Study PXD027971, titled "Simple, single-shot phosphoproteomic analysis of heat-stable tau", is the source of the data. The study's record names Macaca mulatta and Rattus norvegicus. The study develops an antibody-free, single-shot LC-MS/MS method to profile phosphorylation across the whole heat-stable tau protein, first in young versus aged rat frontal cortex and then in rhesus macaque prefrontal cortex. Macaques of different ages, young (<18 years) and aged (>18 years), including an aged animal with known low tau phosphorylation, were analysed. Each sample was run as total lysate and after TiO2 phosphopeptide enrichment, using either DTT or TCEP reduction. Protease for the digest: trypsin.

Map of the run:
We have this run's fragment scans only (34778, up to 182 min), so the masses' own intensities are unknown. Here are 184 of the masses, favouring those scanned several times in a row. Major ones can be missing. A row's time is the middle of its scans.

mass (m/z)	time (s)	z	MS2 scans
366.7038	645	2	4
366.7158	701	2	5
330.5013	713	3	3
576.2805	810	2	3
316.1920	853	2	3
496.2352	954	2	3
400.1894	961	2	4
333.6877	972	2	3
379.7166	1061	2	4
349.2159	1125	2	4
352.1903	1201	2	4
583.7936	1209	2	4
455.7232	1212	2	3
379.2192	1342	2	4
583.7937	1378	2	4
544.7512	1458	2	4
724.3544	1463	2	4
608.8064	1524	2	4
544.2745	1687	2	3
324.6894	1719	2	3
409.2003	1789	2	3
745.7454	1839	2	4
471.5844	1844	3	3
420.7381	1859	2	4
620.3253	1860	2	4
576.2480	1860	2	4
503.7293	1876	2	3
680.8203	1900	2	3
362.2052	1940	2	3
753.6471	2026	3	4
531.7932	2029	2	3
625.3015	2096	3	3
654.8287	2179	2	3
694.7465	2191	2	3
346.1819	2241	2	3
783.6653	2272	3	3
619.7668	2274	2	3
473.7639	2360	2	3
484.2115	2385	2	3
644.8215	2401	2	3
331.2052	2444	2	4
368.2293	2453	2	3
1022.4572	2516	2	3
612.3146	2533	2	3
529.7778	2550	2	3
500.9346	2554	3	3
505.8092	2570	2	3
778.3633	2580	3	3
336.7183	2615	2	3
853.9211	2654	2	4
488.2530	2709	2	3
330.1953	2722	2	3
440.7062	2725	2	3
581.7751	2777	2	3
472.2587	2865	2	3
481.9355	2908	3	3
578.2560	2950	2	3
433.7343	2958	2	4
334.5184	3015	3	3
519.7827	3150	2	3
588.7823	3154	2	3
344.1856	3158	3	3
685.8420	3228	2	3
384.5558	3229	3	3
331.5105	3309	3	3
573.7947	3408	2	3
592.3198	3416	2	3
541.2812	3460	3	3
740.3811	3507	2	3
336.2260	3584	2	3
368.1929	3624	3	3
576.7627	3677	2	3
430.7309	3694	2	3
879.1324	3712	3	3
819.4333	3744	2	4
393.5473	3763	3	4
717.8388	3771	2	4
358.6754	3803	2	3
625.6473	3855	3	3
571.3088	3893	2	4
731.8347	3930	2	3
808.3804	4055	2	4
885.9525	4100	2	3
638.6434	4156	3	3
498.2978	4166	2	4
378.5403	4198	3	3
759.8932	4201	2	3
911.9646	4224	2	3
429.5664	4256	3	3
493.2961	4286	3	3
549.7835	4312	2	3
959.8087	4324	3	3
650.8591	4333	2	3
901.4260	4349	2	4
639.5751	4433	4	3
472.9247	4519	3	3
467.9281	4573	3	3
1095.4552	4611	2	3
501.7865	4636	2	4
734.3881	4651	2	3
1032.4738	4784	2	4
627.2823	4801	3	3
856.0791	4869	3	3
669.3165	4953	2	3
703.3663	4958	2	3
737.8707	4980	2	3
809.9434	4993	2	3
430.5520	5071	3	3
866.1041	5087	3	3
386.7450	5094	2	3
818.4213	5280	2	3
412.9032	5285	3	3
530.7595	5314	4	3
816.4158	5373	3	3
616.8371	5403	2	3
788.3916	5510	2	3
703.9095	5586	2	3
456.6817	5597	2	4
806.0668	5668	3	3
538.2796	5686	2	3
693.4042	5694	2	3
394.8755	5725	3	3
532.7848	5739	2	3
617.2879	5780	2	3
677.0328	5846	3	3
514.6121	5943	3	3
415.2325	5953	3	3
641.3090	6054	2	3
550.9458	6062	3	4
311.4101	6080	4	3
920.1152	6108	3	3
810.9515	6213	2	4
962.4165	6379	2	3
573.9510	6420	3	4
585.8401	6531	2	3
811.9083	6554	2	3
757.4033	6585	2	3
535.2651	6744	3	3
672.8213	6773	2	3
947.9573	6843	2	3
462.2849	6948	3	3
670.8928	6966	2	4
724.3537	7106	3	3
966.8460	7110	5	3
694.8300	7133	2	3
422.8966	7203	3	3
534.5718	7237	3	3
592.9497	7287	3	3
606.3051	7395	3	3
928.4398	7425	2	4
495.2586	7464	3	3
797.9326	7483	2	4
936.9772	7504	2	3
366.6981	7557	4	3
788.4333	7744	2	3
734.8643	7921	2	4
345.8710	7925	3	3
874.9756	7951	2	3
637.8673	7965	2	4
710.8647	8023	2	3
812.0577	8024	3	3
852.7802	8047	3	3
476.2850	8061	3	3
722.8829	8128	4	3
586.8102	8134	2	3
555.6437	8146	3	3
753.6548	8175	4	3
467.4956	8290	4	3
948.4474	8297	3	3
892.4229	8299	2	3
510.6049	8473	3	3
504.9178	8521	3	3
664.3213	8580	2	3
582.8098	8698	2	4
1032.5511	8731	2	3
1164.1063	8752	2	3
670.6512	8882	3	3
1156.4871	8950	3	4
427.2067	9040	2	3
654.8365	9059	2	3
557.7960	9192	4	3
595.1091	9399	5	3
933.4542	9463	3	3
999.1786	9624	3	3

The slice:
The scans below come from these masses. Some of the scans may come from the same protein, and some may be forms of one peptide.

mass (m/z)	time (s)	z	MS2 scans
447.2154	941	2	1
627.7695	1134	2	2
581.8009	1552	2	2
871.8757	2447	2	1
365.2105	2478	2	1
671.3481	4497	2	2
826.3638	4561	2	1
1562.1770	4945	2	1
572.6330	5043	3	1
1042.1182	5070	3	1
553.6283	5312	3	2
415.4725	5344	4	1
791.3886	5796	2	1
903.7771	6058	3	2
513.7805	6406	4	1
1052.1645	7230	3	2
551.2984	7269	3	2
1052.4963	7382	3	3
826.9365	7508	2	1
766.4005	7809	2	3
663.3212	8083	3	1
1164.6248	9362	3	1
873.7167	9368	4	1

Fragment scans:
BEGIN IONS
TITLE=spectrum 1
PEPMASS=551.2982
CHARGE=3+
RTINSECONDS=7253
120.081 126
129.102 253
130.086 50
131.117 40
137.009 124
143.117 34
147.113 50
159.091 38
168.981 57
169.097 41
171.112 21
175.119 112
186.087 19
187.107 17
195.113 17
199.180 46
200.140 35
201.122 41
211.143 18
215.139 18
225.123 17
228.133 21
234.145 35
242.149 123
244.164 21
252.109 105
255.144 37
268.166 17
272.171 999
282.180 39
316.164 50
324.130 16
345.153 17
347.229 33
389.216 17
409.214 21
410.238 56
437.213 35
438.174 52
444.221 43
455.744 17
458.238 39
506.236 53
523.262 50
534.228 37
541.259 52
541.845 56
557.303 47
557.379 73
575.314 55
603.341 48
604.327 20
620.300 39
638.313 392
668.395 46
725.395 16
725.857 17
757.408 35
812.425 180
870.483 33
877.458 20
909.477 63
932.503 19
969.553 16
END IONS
Assignments:
175.119	y(1) +R
272.171	y(2) +P
812.425	y(7)
909.477	y(8) +P
242.149	b(2) +IQ
389.216	b(3) +F
575.314	b(5) +SV
255.144	y(2)-NH3
225.123	b(2)-NH3
458.238	b(4)-H2O
557.303	b(5)-H2O
725.395	b(7)-H2O
169.097	int. PA
187.107	int. SV
195.113	int. PP
268.166	int. VPA
541.259	int. PSQLD
638.313	int. PPSQLD
120.081	immonium F
Best candidate: IQFSVPAPPSQLDPR
P(correct): 0.99

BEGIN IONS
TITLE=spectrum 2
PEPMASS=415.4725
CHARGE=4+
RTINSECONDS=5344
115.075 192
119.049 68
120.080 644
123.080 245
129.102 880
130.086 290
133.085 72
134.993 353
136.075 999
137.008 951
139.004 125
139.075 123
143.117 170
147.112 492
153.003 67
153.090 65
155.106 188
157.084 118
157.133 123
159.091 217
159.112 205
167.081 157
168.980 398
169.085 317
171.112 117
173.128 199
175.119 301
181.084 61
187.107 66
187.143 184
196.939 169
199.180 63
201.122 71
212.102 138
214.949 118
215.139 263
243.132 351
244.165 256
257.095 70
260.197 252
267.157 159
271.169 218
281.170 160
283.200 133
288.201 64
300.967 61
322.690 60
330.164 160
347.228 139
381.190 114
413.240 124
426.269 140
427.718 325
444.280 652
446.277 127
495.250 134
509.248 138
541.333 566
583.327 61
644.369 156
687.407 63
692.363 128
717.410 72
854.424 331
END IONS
Assignments:
147.112	y(1) +K
260.197	y(2) +L
347.228	y(3) +S
444.280	y(4) +P
541.333	y(5) +P
271.169	y(5)++
583.327	b(5)
854.424	b(8) +PCA
427.718	b(8)++
509.248	b(9)++ +Y
129.102	y(1)-H2O
130.086	y(1)-NH3
426.269	y(4)-H2O
136.075	immonium Y
Best candidate: SKRPNPCAYTPPSLK
P(correct): 0.99

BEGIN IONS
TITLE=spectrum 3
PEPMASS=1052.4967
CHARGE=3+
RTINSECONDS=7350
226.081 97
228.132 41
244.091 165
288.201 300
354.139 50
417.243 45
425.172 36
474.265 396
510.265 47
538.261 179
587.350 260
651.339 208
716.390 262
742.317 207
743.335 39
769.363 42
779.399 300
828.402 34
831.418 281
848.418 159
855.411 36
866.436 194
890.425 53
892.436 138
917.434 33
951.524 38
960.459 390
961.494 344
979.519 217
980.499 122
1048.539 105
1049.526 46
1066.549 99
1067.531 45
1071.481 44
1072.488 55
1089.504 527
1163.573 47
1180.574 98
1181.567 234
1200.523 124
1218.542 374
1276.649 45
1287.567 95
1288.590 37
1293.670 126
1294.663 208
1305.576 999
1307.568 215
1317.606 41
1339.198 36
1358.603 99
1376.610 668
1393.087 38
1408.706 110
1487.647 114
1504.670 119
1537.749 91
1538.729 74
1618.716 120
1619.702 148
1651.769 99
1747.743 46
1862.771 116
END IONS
Assignments:
288.201	y(2) +LR
417.243	y(3) +E
474.265	y(4) +G
587.350	y(5) +L
716.390	y(6) +E
831.418	y(7) +D
960.459	y(8) +E
1089.504	y(9) +E
1218.542	y(10) +E
1305.576	y(11) +S
1376.610	y(12) +A
1504.670	y(13) +Q
1618.716	y(14) +N
1747.743	y(15) +E
1862.771	y(16) +N(deam)
538.261	b(5)
651.339	b(6) +L
779.399	b(7) +Q
866.436	b(8) +S
979.519	b(9) +I
1066.549	b(10) +S
1180.574	b(11) +N
1293.670	b(12) +L
1408.706	b(13) +N(deam)
1537.749	b(14) +E
769.363	b(14)++
1651.769	b(15) +N
890.425	b(16)++ +Q
1071.481	y(9)-H2O
1072.488	y(9)-NH3
1200.523	y(10)-H2O
1287.567	y(11)-H2O
1358.603	y(12)-H2O
1487.647	y(13)-NH3
848.418	b(8)-H2O
961.494	b(9)-H2O
1048.539	b(10)-H2O
1049.526	b(10)-NH3
1163.573	b(11)-NH3
1276.649	b(12)-NH3
917.434	b(17)-NH3++
510.265	a(5)
951.524	a(9)
226.081	int. EN-H2O
228.132	int. NL
244.091	int. EN
354.139	int. ESH
Best candidate: IAESHLQSISNLN(deam)ENQASEEEDELGELR
P(correct): 0.55
Other possibilities: IAESHLQSISN(deam)LNENQASEEEDELGELR (0.40)
Localization is not certain.

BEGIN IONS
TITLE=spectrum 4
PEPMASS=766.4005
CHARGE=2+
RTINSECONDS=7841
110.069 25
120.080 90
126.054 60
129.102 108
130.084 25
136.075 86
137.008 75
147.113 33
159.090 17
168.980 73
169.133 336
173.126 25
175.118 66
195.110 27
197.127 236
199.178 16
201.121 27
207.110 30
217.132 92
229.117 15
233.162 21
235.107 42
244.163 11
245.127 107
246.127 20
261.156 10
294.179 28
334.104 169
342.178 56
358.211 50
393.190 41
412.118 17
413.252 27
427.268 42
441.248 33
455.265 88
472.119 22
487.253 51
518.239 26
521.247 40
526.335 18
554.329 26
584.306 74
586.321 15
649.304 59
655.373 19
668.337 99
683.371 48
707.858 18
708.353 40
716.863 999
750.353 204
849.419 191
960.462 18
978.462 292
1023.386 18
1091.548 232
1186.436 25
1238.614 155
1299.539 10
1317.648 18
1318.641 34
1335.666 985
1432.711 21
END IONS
Assignments:
175.118	y(1) +R
393.190	y(3) +SM
521.247	y(4) +Q
649.304	y(5) +Q
750.353	y(6) +T
849.419	y(7) +V
978.462	y(8) +E
1091.548	y(9) +L
1238.614	y(10) +F
1335.666	y(11) +P
668.337	y(11)++
1432.711	y(12) +P
716.863	y(12)++
197.127	b(2) +VP
294.179	b(3) +P
441.248	b(4) +F
554.329	b(5) +L
683.371	b(6) +E
1317.648	y(11)-H2O
1318.641	y(11)-NH3
707.858	y(12)-H2O++
708.353	y(12)-NH3++
169.133	a(2)
413.252	a(4)
526.335	a(5)
173.126	int. VT-CO
195.110	int. PP
201.121	int. VT
217.132	int. PF-CO
229.117	int. EV
233.162	int. FL-CO
245.127	int. PF
261.156	int. FL
342.178	int. PPF
358.211	int. PFL
455.265	int. PPFL
487.253	int. PFLE
584.306	int. PPFLE
586.321	int. PFLEV
120.080	immonium F
Best candidate: VPPFLEVTQQSMR
P(correct): 0.99

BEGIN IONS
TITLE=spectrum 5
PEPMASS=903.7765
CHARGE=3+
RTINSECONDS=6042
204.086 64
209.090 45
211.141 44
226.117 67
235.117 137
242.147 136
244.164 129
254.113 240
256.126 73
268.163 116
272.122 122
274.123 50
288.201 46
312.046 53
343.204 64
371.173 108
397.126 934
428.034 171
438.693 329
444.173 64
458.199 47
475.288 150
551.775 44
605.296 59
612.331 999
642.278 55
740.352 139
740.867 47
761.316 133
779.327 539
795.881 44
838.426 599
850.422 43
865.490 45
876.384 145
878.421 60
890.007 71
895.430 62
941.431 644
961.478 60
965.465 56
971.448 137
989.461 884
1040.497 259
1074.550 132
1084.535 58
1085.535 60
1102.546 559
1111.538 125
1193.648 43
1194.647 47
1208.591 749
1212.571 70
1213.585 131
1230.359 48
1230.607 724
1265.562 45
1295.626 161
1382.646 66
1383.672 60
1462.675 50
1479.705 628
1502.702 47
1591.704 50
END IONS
Assignments:
244.164	y(2) +PK
612.331	y(6)
838.426	y(8) +PE
941.431	y(9) +C
1040.497	y(10) +V
1111.538	y(11) +A
1208.591	y(12) +P
1295.626	y(13) +S
1382.646	y(14) +S
1479.705	y(15) +P
740.352	y(15)++
235.117	b(2) +HP
779.327	b(8)
876.384	b(9) +P
438.693	b(9)++
989.461	b(10) +L
1102.546	b(11) +I
551.775	b(11)++
1230.607	b(12) +Q
1462.675	y(15)-NH3
761.316	b(8)-H2O
971.448	b(10)-H2O
1084.535	b(11)-H2O
1213.585	b(12)-NH3
1074.550	a(11)
211.141	int. PL
226.117	int. QP
242.147	int. IQ
254.113	int. PSS-H2O
256.126	int. TPG
268.163	int. PAV
272.122	int. PSS
371.173	int. PAVC
444.173	int. PGSSD
1085.535	b(11)-H2O iso1
Best candidate: HPTPGSSDPLIQPSSPAVCPEPPSSPK
P(correct): 0.99

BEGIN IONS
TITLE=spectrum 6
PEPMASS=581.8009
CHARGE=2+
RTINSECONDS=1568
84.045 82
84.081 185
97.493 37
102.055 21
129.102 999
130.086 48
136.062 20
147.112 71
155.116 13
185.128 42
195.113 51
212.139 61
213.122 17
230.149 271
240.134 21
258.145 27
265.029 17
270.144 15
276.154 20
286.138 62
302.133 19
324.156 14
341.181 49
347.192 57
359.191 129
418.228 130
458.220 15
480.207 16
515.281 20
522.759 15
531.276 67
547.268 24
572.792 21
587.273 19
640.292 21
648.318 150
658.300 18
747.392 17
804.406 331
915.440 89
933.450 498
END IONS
Assignments: none made
Best candidate: unassigned

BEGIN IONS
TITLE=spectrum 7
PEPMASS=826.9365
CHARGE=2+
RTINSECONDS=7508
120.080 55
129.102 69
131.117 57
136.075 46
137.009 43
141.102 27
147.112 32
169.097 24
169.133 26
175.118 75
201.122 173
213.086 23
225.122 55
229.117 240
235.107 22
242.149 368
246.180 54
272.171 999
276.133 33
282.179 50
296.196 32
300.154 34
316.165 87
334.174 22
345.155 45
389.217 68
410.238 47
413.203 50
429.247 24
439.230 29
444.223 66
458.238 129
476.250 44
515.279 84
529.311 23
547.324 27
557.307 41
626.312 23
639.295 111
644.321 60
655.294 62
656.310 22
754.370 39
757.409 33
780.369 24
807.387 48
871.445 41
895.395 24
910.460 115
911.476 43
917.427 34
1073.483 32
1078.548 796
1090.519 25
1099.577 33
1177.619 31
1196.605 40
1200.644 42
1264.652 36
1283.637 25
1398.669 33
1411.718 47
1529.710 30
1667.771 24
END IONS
Against scan 1, this peptide measures about 0.99 Da heavier. Shared peaks include scan 1's b(2), b(3), y(1) and y(2). Shifted by that mass: scan 1's y(8) to 910.460.
Assignments:
175.118	y(1) +R
272.171	y(2) +P
910.460	y(8)
1078.548	y(10) +PA
1177.619	y(11) +V
1264.652	y(12) +S
1411.718	y(13) +F
242.149	b(2) +IQ
389.217	b(3) +F
476.250	b(4) +S
225.122	b(2)-NH3
458.238	b(4)-H2O
557.307	b(5)-H2O
141.102	int. PA-CO
169.097	int. PA
201.122	int. LD-CO
213.086	int. DP
229.117	int. LD
235.107	int. FS
276.133	int. QF
316.165	int. FSV-H2O
334.174	int. FSV
639.295	int. PPSQ(deam)LD
120.080	immonium F
Best candidate: IQFSVPAPPSQ(deam)LDPR
P(correct): 0.90

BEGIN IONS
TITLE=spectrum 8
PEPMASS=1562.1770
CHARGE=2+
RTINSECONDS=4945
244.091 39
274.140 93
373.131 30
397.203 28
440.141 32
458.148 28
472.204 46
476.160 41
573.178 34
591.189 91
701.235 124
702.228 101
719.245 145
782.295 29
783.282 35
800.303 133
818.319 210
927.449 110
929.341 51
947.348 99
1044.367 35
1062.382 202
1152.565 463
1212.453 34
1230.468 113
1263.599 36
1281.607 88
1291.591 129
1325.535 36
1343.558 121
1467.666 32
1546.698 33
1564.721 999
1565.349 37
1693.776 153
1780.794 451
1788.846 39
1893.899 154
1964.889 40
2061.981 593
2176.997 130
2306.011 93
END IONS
Assignments:
274.140	y(3) +PGT
927.449	y(9)
1152.565	y(11) +PQ
1281.607	y(12) +E
1467.666	y(14) +GE
1564.721	y(15) +P
1693.776	y(16) +E
1780.794	y(17) +S
1893.899	y(18) +L
1964.889	y(19) +A
2061.981	y(20) +P
2176.997	y(21) +D
2306.011	y(22) +E
476.160	b(5)
591.189	b(6) +D
719.245	b(7) +Q
818.319	b(8) +V
947.348	b(9) +E
1062.382	b(10) +D
1230.468	b(12) +PA
1343.558	b(13) +L
472.204	y(5)-H2O
1263.599	y(12)-H2O
1546.698	y(15)-H2O
458.148	b(5)-H2O
573.178	b(6)-H2O
701.235	b(7)-H2O
702.228	b(7)-NH3
800.303	b(8)-H2O
929.341	b(9)-H2O
1044.367	b(10)-H2O
1212.453	b(12)-H2O
1325.535	b(13)-H2O
244.091	int. DQ
Best candidate: DGSSEDQVEDPALSEPGEEPQRPSPSEPGT
P(correct): 0.99

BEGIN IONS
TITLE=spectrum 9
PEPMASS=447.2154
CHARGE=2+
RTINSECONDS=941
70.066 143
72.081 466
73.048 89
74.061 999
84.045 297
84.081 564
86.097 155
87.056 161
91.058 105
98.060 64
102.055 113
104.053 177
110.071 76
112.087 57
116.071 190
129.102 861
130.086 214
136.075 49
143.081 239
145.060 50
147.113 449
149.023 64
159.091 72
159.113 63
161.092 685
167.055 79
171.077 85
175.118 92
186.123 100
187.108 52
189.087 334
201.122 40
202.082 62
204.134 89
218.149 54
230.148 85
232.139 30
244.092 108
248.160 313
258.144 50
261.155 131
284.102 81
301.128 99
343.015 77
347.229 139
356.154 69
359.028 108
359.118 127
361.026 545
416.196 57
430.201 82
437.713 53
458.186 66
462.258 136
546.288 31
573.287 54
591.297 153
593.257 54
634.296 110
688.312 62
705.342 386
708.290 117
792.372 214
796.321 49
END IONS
Assignments:
147.113	y(1) +K
248.160	y(2) +T
347.229	y(3) +V
462.258	y(4) +D
591.297	y(5) +E
705.342	y(6) +N
792.372	y(7) +S
189.087	b(2) +TS
129.102	y(1)-H2O
130.086	y(1)-NH3
230.148	y(2)-H2O
573.287	y(5)-H2O
688.312	y(6)-NH3
171.077	b(2)-H2O
74.061	a(1)
161.092	a(2)
201.122	int. VT
202.082	int. SN
244.092	int. NE
359.118	int. NED
458.186	int. NEDV
72.081	immonium V
84.045	immonium E-H2O
84.081	immonium K-NH3
87.056	immonium N
102.055	immonium E
Best candidate: TSNEDVTK
P(correct): 0.99

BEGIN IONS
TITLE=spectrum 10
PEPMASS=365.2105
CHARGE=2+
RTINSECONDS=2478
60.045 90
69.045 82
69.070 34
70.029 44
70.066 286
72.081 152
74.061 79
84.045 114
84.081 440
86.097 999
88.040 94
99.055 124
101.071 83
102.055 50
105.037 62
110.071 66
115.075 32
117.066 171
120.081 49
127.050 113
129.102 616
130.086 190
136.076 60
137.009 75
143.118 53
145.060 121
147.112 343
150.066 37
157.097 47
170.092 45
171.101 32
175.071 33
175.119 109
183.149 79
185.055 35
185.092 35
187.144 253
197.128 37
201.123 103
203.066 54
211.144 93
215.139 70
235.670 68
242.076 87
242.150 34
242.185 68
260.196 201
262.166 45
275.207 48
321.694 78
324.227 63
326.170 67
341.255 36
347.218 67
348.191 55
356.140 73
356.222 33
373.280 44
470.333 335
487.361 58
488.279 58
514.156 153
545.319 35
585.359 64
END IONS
Assignments:
147.112	y(1) +K
260.196	y(2) +L
373.280	y(3) +I
470.333	y(4) +P
235.670	y(4)++
585.359	y(5) +D
145.060	b(2) +GS
129.102	y(1)-H2O
130.086	y(1)-NH3
242.185	y(2)-H2O
127.050	b(2)-H2O
242.076	b(3)-H2O
117.066	a(2)
175.071	int. SD-CO
183.149	int. PI-CO
185.055	int. SD-H2O
203.066	int. SD
211.144	int. PI
324.227	int. PIL
326.170	int. DPI
60.045	immonium S
70.066	immonium P
84.081	immonium K-NH3
86.097	immonium L/I
88.040	immonium D
Best candidate: GSDPILK
P(correct): 0.90
Other possibilities: GSDPLIK (0.10)
The sequence fits with Ile and with Leu.

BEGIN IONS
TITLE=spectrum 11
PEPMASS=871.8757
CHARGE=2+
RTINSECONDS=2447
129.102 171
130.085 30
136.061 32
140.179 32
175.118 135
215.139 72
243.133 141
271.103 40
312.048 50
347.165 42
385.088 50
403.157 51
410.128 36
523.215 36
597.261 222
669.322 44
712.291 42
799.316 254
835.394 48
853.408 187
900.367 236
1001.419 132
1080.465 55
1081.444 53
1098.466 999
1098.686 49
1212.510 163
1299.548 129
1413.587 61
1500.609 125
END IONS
Assignments:
175.118	y(1) +R
347.165	y(3) +GD
597.261	y(5) +SY
712.291	y(6) +D
799.316	y(7) +S
900.367	y(8) +T
1001.419	y(9) +T
1098.466	y(10) +P
1212.510	y(11) +N
1299.548	y(12) +S
1413.587	y(14) +GG
1500.609	y(15) +S
243.133	b(2) +LE
1080.465	y(10)-H2O
1081.444	y(10)-NH3
215.139	a(2)
Best candidate: LESGGSNPTTSDSYGDR
P(correct): 0.99

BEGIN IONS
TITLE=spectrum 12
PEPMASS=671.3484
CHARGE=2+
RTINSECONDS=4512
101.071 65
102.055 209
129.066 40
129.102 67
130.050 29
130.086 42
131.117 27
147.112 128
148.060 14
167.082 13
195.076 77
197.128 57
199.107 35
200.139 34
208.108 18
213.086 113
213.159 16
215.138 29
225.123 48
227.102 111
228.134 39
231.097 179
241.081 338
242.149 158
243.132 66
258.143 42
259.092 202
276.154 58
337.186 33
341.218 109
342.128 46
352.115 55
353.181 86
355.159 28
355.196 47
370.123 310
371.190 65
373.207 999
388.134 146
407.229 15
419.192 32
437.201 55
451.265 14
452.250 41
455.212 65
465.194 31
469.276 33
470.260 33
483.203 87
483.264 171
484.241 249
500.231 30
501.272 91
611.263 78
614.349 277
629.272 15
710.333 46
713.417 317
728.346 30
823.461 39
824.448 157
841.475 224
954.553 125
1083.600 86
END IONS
Assignments:
147.112	y(1) +K
276.154	y(2) +E
373.207	y(3) +P
614.349	y(5) +IQ
713.417	y(6) +V
841.475	y(7) +Q
954.553	y(8) +L
1083.600	y(9) +E
259.092	b(2) +EE
388.134	b(3) +E
629.272	b(5) +LQ
728.346	b(6) +V
129.102	y(1)-H2O
130.086	y(1)-NH3
258.143	y(2)-H2O
355.196	y(3)-H2O
484.241	y(4)-NH3
823.461	y(7)-H2O
824.448	y(7)-NH3
241.081	b(2)-H2O
370.123	b(3)-H2O
483.203	b(4)-H2O
611.263	b(5)-H2O
710.333	b(6)-H2O
102.055	a(1)
231.097	a(2)
199.107	int. PE-CO
200.139	int. QV-CO
213.159	int. VI
215.138	int. EL-CO
225.123	int. EL-H2O
227.102	int. PE
228.134	int. QV
242.149	int. LQ
243.132	int. EL
341.218	int. LQV
353.181	int. ELQ-H2O
355.159	int. QPE
371.190	int. ELQ
469.276	int. QVIQ
470.260	int. ELQV
500.231	int. EELQ
101.071	immonium Q
Best candidate: EEELQVIQPEK
P(correct): 0.99

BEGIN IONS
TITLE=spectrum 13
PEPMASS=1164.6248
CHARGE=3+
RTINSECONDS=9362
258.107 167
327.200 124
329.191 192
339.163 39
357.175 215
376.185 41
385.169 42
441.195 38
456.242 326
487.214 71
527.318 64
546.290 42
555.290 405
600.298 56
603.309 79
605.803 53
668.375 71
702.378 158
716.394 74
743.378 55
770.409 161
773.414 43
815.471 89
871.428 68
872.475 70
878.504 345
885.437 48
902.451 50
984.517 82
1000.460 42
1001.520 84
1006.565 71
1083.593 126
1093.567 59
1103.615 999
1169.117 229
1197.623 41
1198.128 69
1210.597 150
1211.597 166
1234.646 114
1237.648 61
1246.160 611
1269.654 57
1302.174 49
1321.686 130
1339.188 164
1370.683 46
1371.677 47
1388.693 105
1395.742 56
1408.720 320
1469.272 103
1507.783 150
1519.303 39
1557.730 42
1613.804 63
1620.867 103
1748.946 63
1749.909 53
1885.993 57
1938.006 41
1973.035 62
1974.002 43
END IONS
Assignments:
329.191	y(3) +GPR
555.290	y(5) +PE
668.375	y(6) +L
878.504	y(8) +PL
1006.565	y(10) +GA
1103.615	y(11) +P
1234.646	y(12) +M
1321.686	y(13) +S
1408.720	y(14) +S
1507.783	y(15) +V
1620.867	y(16) +L
1748.946	y(17) +Q
1885.993	y(18) +H
1973.035	y(19) +S
1169.117	y(23)++
1197.623	y(24)++ +G
1246.160	y(25)++ +P
1339.188	y(27)++ +GE
1395.742	y(28)++ +L
327.200	b(3) +VVQ
456.242	b(4) +E
702.378	b(6) +VF
815.471	b(7) +L
872.475	b(8) +G
1001.520	b(9) +E
1469.272	b(29)++
1237.648	y(25)-NH3++
1302.174	y(26)-NH3++
258.107	int. QE
339.163	int. VQE-H2O
357.175	int. VQE
376.185	int. EVF
1198.128	y(24)++ iso1
Best candidate: VVQEVFLGEPGPPGLSHQLVSSMPGAPLLPEGPR
P(correct): 0.90

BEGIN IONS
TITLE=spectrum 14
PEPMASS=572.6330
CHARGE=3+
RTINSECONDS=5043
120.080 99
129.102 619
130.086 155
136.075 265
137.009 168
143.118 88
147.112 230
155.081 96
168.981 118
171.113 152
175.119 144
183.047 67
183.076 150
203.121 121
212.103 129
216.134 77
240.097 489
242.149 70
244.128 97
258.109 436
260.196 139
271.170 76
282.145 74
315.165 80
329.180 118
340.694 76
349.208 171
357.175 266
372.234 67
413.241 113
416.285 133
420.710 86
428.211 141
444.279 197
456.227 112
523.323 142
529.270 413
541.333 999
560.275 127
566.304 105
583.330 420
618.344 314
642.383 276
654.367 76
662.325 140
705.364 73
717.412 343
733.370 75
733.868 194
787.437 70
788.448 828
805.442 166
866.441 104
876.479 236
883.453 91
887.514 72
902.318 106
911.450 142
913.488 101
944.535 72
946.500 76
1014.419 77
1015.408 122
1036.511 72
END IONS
Against scan 2, this peptide measures about 57.02 Da heavier. Shared peaks include scan 2's b(5), y(1), y(2), y(4), y(5) and y(5)++. Shifted by that mass, divided by the ion's charge: that scan's b(8) to 911.450, b(8)++ to 456.227.
Assignments:
147.112	y(1) +K
260.196	y(2) +L
444.279	y(4) +PS
541.333	y(5) +P
271.170	y(5)++
642.383	y(6) +T
805.442	y(7) +Y
876.479	y(8) +A
1036.511	y(9) +C(cam)
216.134	b(2) +SK
372.234	b(3) +R
583.330	b(5) +PN
340.694	b(6)++ +P
420.710	b(7)++ +C(cam)
911.450	b(8) +A
456.227	b(8)++
129.102	y(1)-H2O
130.086	y(1)-NH3
523.323	y(5)-H2O
787.437	y(7)-H2O
566.304	b(5)-NH3
883.453	a(8)
282.145	int. PPS
136.075	immonium Y
Best candidate: SKRPNPC(cam)AYTPPSLK
P(correct): 0.99

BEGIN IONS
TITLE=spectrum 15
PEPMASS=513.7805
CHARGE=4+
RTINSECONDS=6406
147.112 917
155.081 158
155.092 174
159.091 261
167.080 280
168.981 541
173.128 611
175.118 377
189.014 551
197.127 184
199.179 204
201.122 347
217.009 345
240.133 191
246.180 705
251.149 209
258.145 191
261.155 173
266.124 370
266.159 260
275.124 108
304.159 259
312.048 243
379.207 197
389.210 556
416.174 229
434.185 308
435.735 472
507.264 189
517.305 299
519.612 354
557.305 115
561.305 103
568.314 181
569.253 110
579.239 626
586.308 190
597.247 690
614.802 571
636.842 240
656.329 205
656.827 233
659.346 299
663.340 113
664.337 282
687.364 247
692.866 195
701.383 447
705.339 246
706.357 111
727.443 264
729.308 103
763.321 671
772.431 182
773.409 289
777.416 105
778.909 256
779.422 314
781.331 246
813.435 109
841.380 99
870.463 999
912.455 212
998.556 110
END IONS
Assignments:
147.112	y(1) +K
261.155	y(3) +GG
389.210	y(5) +GA
517.305	y(6) +K
727.443	y(8) +PL
266.124	b(2) +HQ
379.207	b(3) +L
664.337	b(6) +LGD
777.416	b(7) +L
614.802	b(11)++
663.340	b(12)++ +P
561.305	y(12)-NH3++
266.159	b(5)-H2O++
Best candidate: HQLLGDLHQEGPPLKGAGGK
P(correct): 0.99

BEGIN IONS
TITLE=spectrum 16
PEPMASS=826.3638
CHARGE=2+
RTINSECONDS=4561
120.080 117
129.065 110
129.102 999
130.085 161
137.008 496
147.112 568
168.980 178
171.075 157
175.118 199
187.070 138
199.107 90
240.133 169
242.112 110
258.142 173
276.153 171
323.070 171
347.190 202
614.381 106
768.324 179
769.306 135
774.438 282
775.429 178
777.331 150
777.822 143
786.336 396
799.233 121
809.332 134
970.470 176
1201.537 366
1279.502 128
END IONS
Assignments: none made
Best candidate: unknown

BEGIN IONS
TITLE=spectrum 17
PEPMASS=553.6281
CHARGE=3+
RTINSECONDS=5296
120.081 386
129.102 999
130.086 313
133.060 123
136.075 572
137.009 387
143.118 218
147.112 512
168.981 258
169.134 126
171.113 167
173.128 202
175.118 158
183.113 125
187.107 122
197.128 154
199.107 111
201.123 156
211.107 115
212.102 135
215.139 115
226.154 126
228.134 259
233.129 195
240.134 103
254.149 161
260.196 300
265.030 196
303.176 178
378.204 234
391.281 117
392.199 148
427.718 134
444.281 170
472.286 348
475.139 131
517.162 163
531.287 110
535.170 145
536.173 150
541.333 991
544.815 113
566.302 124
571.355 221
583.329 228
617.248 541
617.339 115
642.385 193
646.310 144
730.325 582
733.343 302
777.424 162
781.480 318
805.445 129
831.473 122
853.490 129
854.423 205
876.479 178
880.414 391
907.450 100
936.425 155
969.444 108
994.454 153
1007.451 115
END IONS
Same neutral mass as scan 2, at another charge. Shared peaks include that scan's b(5), b(8), b(8)++, y(1), y(2), y(4) and y(5).
Assignments:
147.112	y(1) +K
260.196	y(2) +L
444.281	y(4) +PS
541.333	y(5) +P
642.385	y(6) +T
805.445	y(7) +Y
876.479	y(8) +A
583.329	b(5)
392.199	b(7)++ +PC
854.423	b(8) +A
427.718	b(8)++
129.102	y(1)-H2O
130.086	y(1)-NH3
199.107	b(2)-NH3
566.302	b(5)-NH3
136.075	immonium Y
Best candidate: SKRPNPCAYTPPSLK
P(correct): 0.99

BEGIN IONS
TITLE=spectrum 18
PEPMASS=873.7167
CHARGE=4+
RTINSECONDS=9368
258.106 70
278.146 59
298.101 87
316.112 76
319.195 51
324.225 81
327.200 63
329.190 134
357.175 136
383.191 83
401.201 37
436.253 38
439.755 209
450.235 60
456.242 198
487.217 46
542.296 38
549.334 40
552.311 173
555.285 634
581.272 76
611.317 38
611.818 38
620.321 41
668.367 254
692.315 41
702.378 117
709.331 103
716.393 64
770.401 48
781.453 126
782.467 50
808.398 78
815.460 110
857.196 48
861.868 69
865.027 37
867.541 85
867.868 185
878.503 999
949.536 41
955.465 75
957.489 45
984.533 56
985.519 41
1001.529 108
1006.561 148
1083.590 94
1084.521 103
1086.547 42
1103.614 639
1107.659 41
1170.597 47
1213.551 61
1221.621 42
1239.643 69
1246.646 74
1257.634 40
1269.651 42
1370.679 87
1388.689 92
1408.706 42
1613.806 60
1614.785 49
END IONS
Same neutral mass as scan 13, at another charge and at about the same time. Recurring here: scan 13's b(9), y(3), y(5), y(6), y(8), y(10), y(11) and y(14).
Assignments:
329.190	y(3) +GPR
555.285	y(5) +PE
278.146	y(5)++
668.367	y(6) +L
781.453	y(7) +L
878.503	y(8) +P
439.755	y(8)++
949.536	y(9) +A
1006.561	y(10) +G
1103.614	y(11) +P
552.311	y(11)++
1408.706	y(14) +SSM
327.200	b(3) +VVQ
456.242	b(4) +E
702.378	b(6) +VF
815.460	b(7) +L
1001.529	b(9) +GE
258.106	int. QE
324.225	int. PLL
357.175	int. VQE
436.253	int. PGAPL
549.334	int. PGAPLL
Best candidate: VVQEVFLGEPGPPGLSHQLVSSMPGAPLLPEGPR
P(correct): 0.90

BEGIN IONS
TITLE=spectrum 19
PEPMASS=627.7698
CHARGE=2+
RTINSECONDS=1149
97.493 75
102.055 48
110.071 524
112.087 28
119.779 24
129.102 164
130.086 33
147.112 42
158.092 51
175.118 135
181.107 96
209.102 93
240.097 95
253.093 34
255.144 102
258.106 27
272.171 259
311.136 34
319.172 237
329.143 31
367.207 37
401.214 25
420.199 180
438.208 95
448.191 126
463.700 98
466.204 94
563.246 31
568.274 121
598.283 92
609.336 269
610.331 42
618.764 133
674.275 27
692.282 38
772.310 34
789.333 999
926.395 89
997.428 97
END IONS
Assignments:
175.118	y(1) +R
319.172	y(3) +SG
692.282	y(6) +EED
789.333	y(7) +P
926.395	y(8) +H
463.700	y(8)++
997.428	y(9) +A
258.106	b(2) +EQ
329.143	b(3) +A
466.204	b(4) +H
563.246	b(5) +P
158.092	y(1)-NH3
674.275	y(6)-H2O
772.310	y(7)-NH3
240.097	b(2)-H2O
311.136	b(3)-H2O
448.191	b(4)-H2O
102.055	a(1)
438.208	a(4)
618.764	precursor-H2O++
181.107	int. AH-CO
209.102	int. AH
110.071	immonium H
112.087	immonium R-NH3
Best candidate: EQAHPEEDSGR
P(correct): 0.99

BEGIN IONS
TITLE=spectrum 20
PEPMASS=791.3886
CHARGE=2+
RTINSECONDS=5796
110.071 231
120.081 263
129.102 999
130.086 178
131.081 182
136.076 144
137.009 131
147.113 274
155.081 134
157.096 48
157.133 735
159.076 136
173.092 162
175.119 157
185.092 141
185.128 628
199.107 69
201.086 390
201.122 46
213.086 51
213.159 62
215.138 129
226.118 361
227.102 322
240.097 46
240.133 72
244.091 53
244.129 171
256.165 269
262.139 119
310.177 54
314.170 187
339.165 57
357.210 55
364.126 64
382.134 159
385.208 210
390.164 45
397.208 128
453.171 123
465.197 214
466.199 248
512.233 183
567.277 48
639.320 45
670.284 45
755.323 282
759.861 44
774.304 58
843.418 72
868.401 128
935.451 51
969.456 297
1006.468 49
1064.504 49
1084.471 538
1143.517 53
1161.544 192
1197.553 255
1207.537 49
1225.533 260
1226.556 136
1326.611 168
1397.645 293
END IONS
Assignments:
147.113	y(1) +K
310.177	y(2) +Y
397.208	y(3) +S
512.233	y(4) +D
755.323	y(6) +NE
868.401	y(7) +L
969.456	y(8) +T
1084.471	y(9) +D
1197.553	y(10) +L
1326.611	y(11) +E
1397.645	y(12) +A
185.128	b(2) +AI
256.165	b(3) +A
385.208	b(4) +E
129.102	y(1)-H2O
130.086	y(1)-NH3
157.133	a(2)
357.210	a(4)
173.092	int. AE-CO
201.086	int. AE
215.138	int. TL
244.091	int. NE
314.170	int. IAE
136.076	immonium Y
Best candidate: AIAELDTLNEDSYK
P(correct): 0.99

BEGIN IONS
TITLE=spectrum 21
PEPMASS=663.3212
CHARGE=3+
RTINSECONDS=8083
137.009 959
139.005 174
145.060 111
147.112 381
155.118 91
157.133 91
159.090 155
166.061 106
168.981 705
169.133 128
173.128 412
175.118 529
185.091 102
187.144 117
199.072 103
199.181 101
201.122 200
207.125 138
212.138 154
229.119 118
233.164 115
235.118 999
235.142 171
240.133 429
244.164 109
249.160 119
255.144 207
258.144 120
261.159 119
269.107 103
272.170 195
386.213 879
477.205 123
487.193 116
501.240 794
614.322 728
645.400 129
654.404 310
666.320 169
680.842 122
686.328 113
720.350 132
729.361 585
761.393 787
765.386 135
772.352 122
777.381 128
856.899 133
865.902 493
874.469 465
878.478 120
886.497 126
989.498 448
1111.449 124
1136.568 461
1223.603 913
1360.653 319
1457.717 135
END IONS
Assignments:
175.118	y(1) +R
272.170	y(2) +P
386.213	y(3) +N
501.240	y(4) +D
614.322	y(5) +L
761.393	y(6) +F
874.469	y(7) +I
989.498	y(8) +D
1136.568	y(9) +F
1223.603	y(10) +S
1360.653	y(11) +H
680.842	y(11)++
1457.717	y(12) +P
729.361	y(12)++
865.902	y(15)++ +GSE
145.060	b(2) +GS
258.144	b(3) +L
255.144	y(2)-NH3
720.350	y(12)-H2O++
856.899	y(15)-H2O++
240.133	b(3)-H2O
173.128	int. SL-CO
201.122	int. SL
207.125	int. PH-CO
229.119	int. DI
233.164	int. IF-CO
235.118	int. PH
261.159	int. IF
487.193	int. HSFD
Best candidate: GSLGSEPHSFDIFLDNPR
P(correct): 0.99

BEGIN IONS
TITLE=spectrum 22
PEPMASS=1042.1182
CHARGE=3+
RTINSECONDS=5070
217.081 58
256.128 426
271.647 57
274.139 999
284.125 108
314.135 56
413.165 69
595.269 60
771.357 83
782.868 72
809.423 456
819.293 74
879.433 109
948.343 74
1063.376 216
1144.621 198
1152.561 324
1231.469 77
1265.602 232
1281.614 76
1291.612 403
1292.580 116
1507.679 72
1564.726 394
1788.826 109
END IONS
Compared with scan 8, this peptide measures about 0.99 Da heavier. Recurring here: scan 8's y(3), y(11), y(12) and y(15). Moved by the same mass: scan 8's b(8) to 819.293, b(9) to 948.343, b(10) to 1063.376, b(12) to 1231.469.
Assignments:
274.139	y(3) +PGT
771.357	y(8)
1152.561	y(11) +PQR
1281.614	y(12) +E
1564.726	y(15) +PGE
782.868	y(15)++
819.293	b(8)
948.343	b(9) +E
1063.376	b(10) +D
1231.469	b(12) +PA
256.128	y(3)-H2O
217.081	int. SE
284.125	int. DPA
314.135	int. SEP
413.165	int. EDPA
595.269	int. PSPSEP
Best candidate: DGSSEDQ(deam)VEDPALSEPGEEPQRPSPSEPGT
P(correct): 0.80

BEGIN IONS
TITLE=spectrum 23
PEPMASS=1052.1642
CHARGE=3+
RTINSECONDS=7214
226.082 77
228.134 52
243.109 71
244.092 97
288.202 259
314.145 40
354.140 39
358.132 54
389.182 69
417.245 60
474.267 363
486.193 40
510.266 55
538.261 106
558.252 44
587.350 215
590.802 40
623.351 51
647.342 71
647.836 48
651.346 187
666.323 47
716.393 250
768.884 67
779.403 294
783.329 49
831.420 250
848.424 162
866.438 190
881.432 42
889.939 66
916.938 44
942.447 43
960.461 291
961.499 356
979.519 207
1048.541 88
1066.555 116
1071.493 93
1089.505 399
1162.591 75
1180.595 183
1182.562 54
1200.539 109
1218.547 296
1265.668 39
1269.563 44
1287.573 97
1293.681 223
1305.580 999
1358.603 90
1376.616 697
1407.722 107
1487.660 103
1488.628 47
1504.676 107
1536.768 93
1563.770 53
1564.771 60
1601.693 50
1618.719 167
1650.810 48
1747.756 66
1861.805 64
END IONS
Assignments:
288.202	y(2) +LR
417.245	y(3) +E
474.267	y(4) +G
587.350	y(5) +L
716.393	y(6) +E
831.420	y(7) +D
960.461	y(8) +E
1089.505	y(9) +E
1218.547	y(10) +E
1305.580	y(11) +S
1376.616	y(12) +A
1504.676	y(13) +Q
1618.719	y(14) +N
1747.756	y(15) +E
1861.805	y(16) +N
538.261	b(5)
651.346	b(6) +L
779.403	b(7) +Q
866.438	b(8) +S
979.519	b(9) +I
1066.555	b(10) +S
1180.595	b(11) +N
590.802	b(11)++
1293.681	b(12) +L
647.342	b(12)++
1407.722	b(13) +N
1536.768	b(14) +E
768.884	b(14)++
1650.810	b(15) +N
889.939	b(16)++ +Q
942.447	y(8)-H2O
1071.493	y(9)-H2O
1200.539	y(10)-H2O
1287.573	y(11)-H2O
1358.603	y(12)-H2O
1487.660	y(13)-NH3
1601.693	y(14)-NH3
848.424	b(8)-H2O
1048.541	b(10)-H2O
1162.591	b(11)-H2O
881.432	b(16)-NH3++
916.938	b(17)-NH3++
510.266	a(5)
623.351	a(6)
226.082	int. NE-H2O
228.134	int. NL
243.109	int. NQ
244.092	int. NE
314.145	int. NQA
354.140	int. ESH
486.193	int. NENQ
Best candidate: IAESHLQSISNLNENQASEEEDELGELR
P(correct): 0.99

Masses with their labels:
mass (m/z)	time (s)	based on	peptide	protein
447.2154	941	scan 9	TSNEDVTK	PSIP1
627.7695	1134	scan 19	EQAHPEEDSGR	MAPT
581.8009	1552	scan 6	unassigned	-
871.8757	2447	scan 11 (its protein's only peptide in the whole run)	LESGGSNPTTSDSYGDR	PPP1R12B (rests on one peptide)
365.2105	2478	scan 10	GSDPILK	SELENOF
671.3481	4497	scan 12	EEELQVIQPEK	Ig-like domain-containing protein (G7N2S2)
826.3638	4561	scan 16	unassigned	-
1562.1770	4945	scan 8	DGSSEDQVEDPALSEPGEEPQRPSPSEPGT	PPP1R1B
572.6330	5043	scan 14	SKRPNPC(cam)AYTPPSLK	PPP1R1B
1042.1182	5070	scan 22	DGSSEDQ(deam)VEDPALSEPGEEPQRPSPSEPGT (uncertain)	PPP1R1B, if the peptide is right
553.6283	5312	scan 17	SKRPNPCAYTPPSLK	PPP1R1B
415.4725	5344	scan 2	SKRPNPCAYTPPSLK	PPP1R1B
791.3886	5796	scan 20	AIAELDTLNEDSYK	Ywhag (or a close relative)
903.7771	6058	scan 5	HPTPGSSDPLIQPSSPAVCPEPPSSPK	MAPT
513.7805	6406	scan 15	HQLLGDLHQEGPPLKGAGGK	MAPT
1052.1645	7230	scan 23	IAESHLQSISNLNENQASEEEDELGELR	PPP1R1B
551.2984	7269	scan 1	IQFSVPAPPSQLDPR	PPP1R1B
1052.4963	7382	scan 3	IAESHLQSISNLN(deam)ENQASEEEDELGELR (site uncertain)	PPP1R1B
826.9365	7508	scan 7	IQFSVPAPPSQ(deam)LDPR	PPP1R1B
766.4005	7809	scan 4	VPPFLEVTQQSMR	Ig-like domain-containing protein (G7N2S2)
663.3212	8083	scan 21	GSLGSEPHSFDIFLDNPR	PRRT3
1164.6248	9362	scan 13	VVQEVFLGEPGPPGLSHQLVSSMPGAPLLPEGPR	MAPT
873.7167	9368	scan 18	VVQEVFLGEPGPPGLSHQLVSSMPGAPLLPEGPR	MAPT

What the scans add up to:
- Scans 1, 2, 3, 7, 8, 14, 17 and 23: 4 peptides of Protein phosphatase 1 regulatory subunit 1B (PPP1R1B, F7CTZ0). These scans cover residues 9-23, 66-80, 85-112 and 196-225 of its 225 residues. Scan 22 may belong here too.
- Scans 4 and 12: 2 peptides of Ig-like domain-containing protein (EGK_02589, G7N2S2). These scans cover residues 27-37 and 247-259 of its 503 residues.
- Scans 5, 13, 15, 18 and 19: 4 peptides of Microtubule-associated protein (MAPT, F6R387). These scans cover residues 131-164, 190-209, 314-324 and 414-440 of its 776 residues.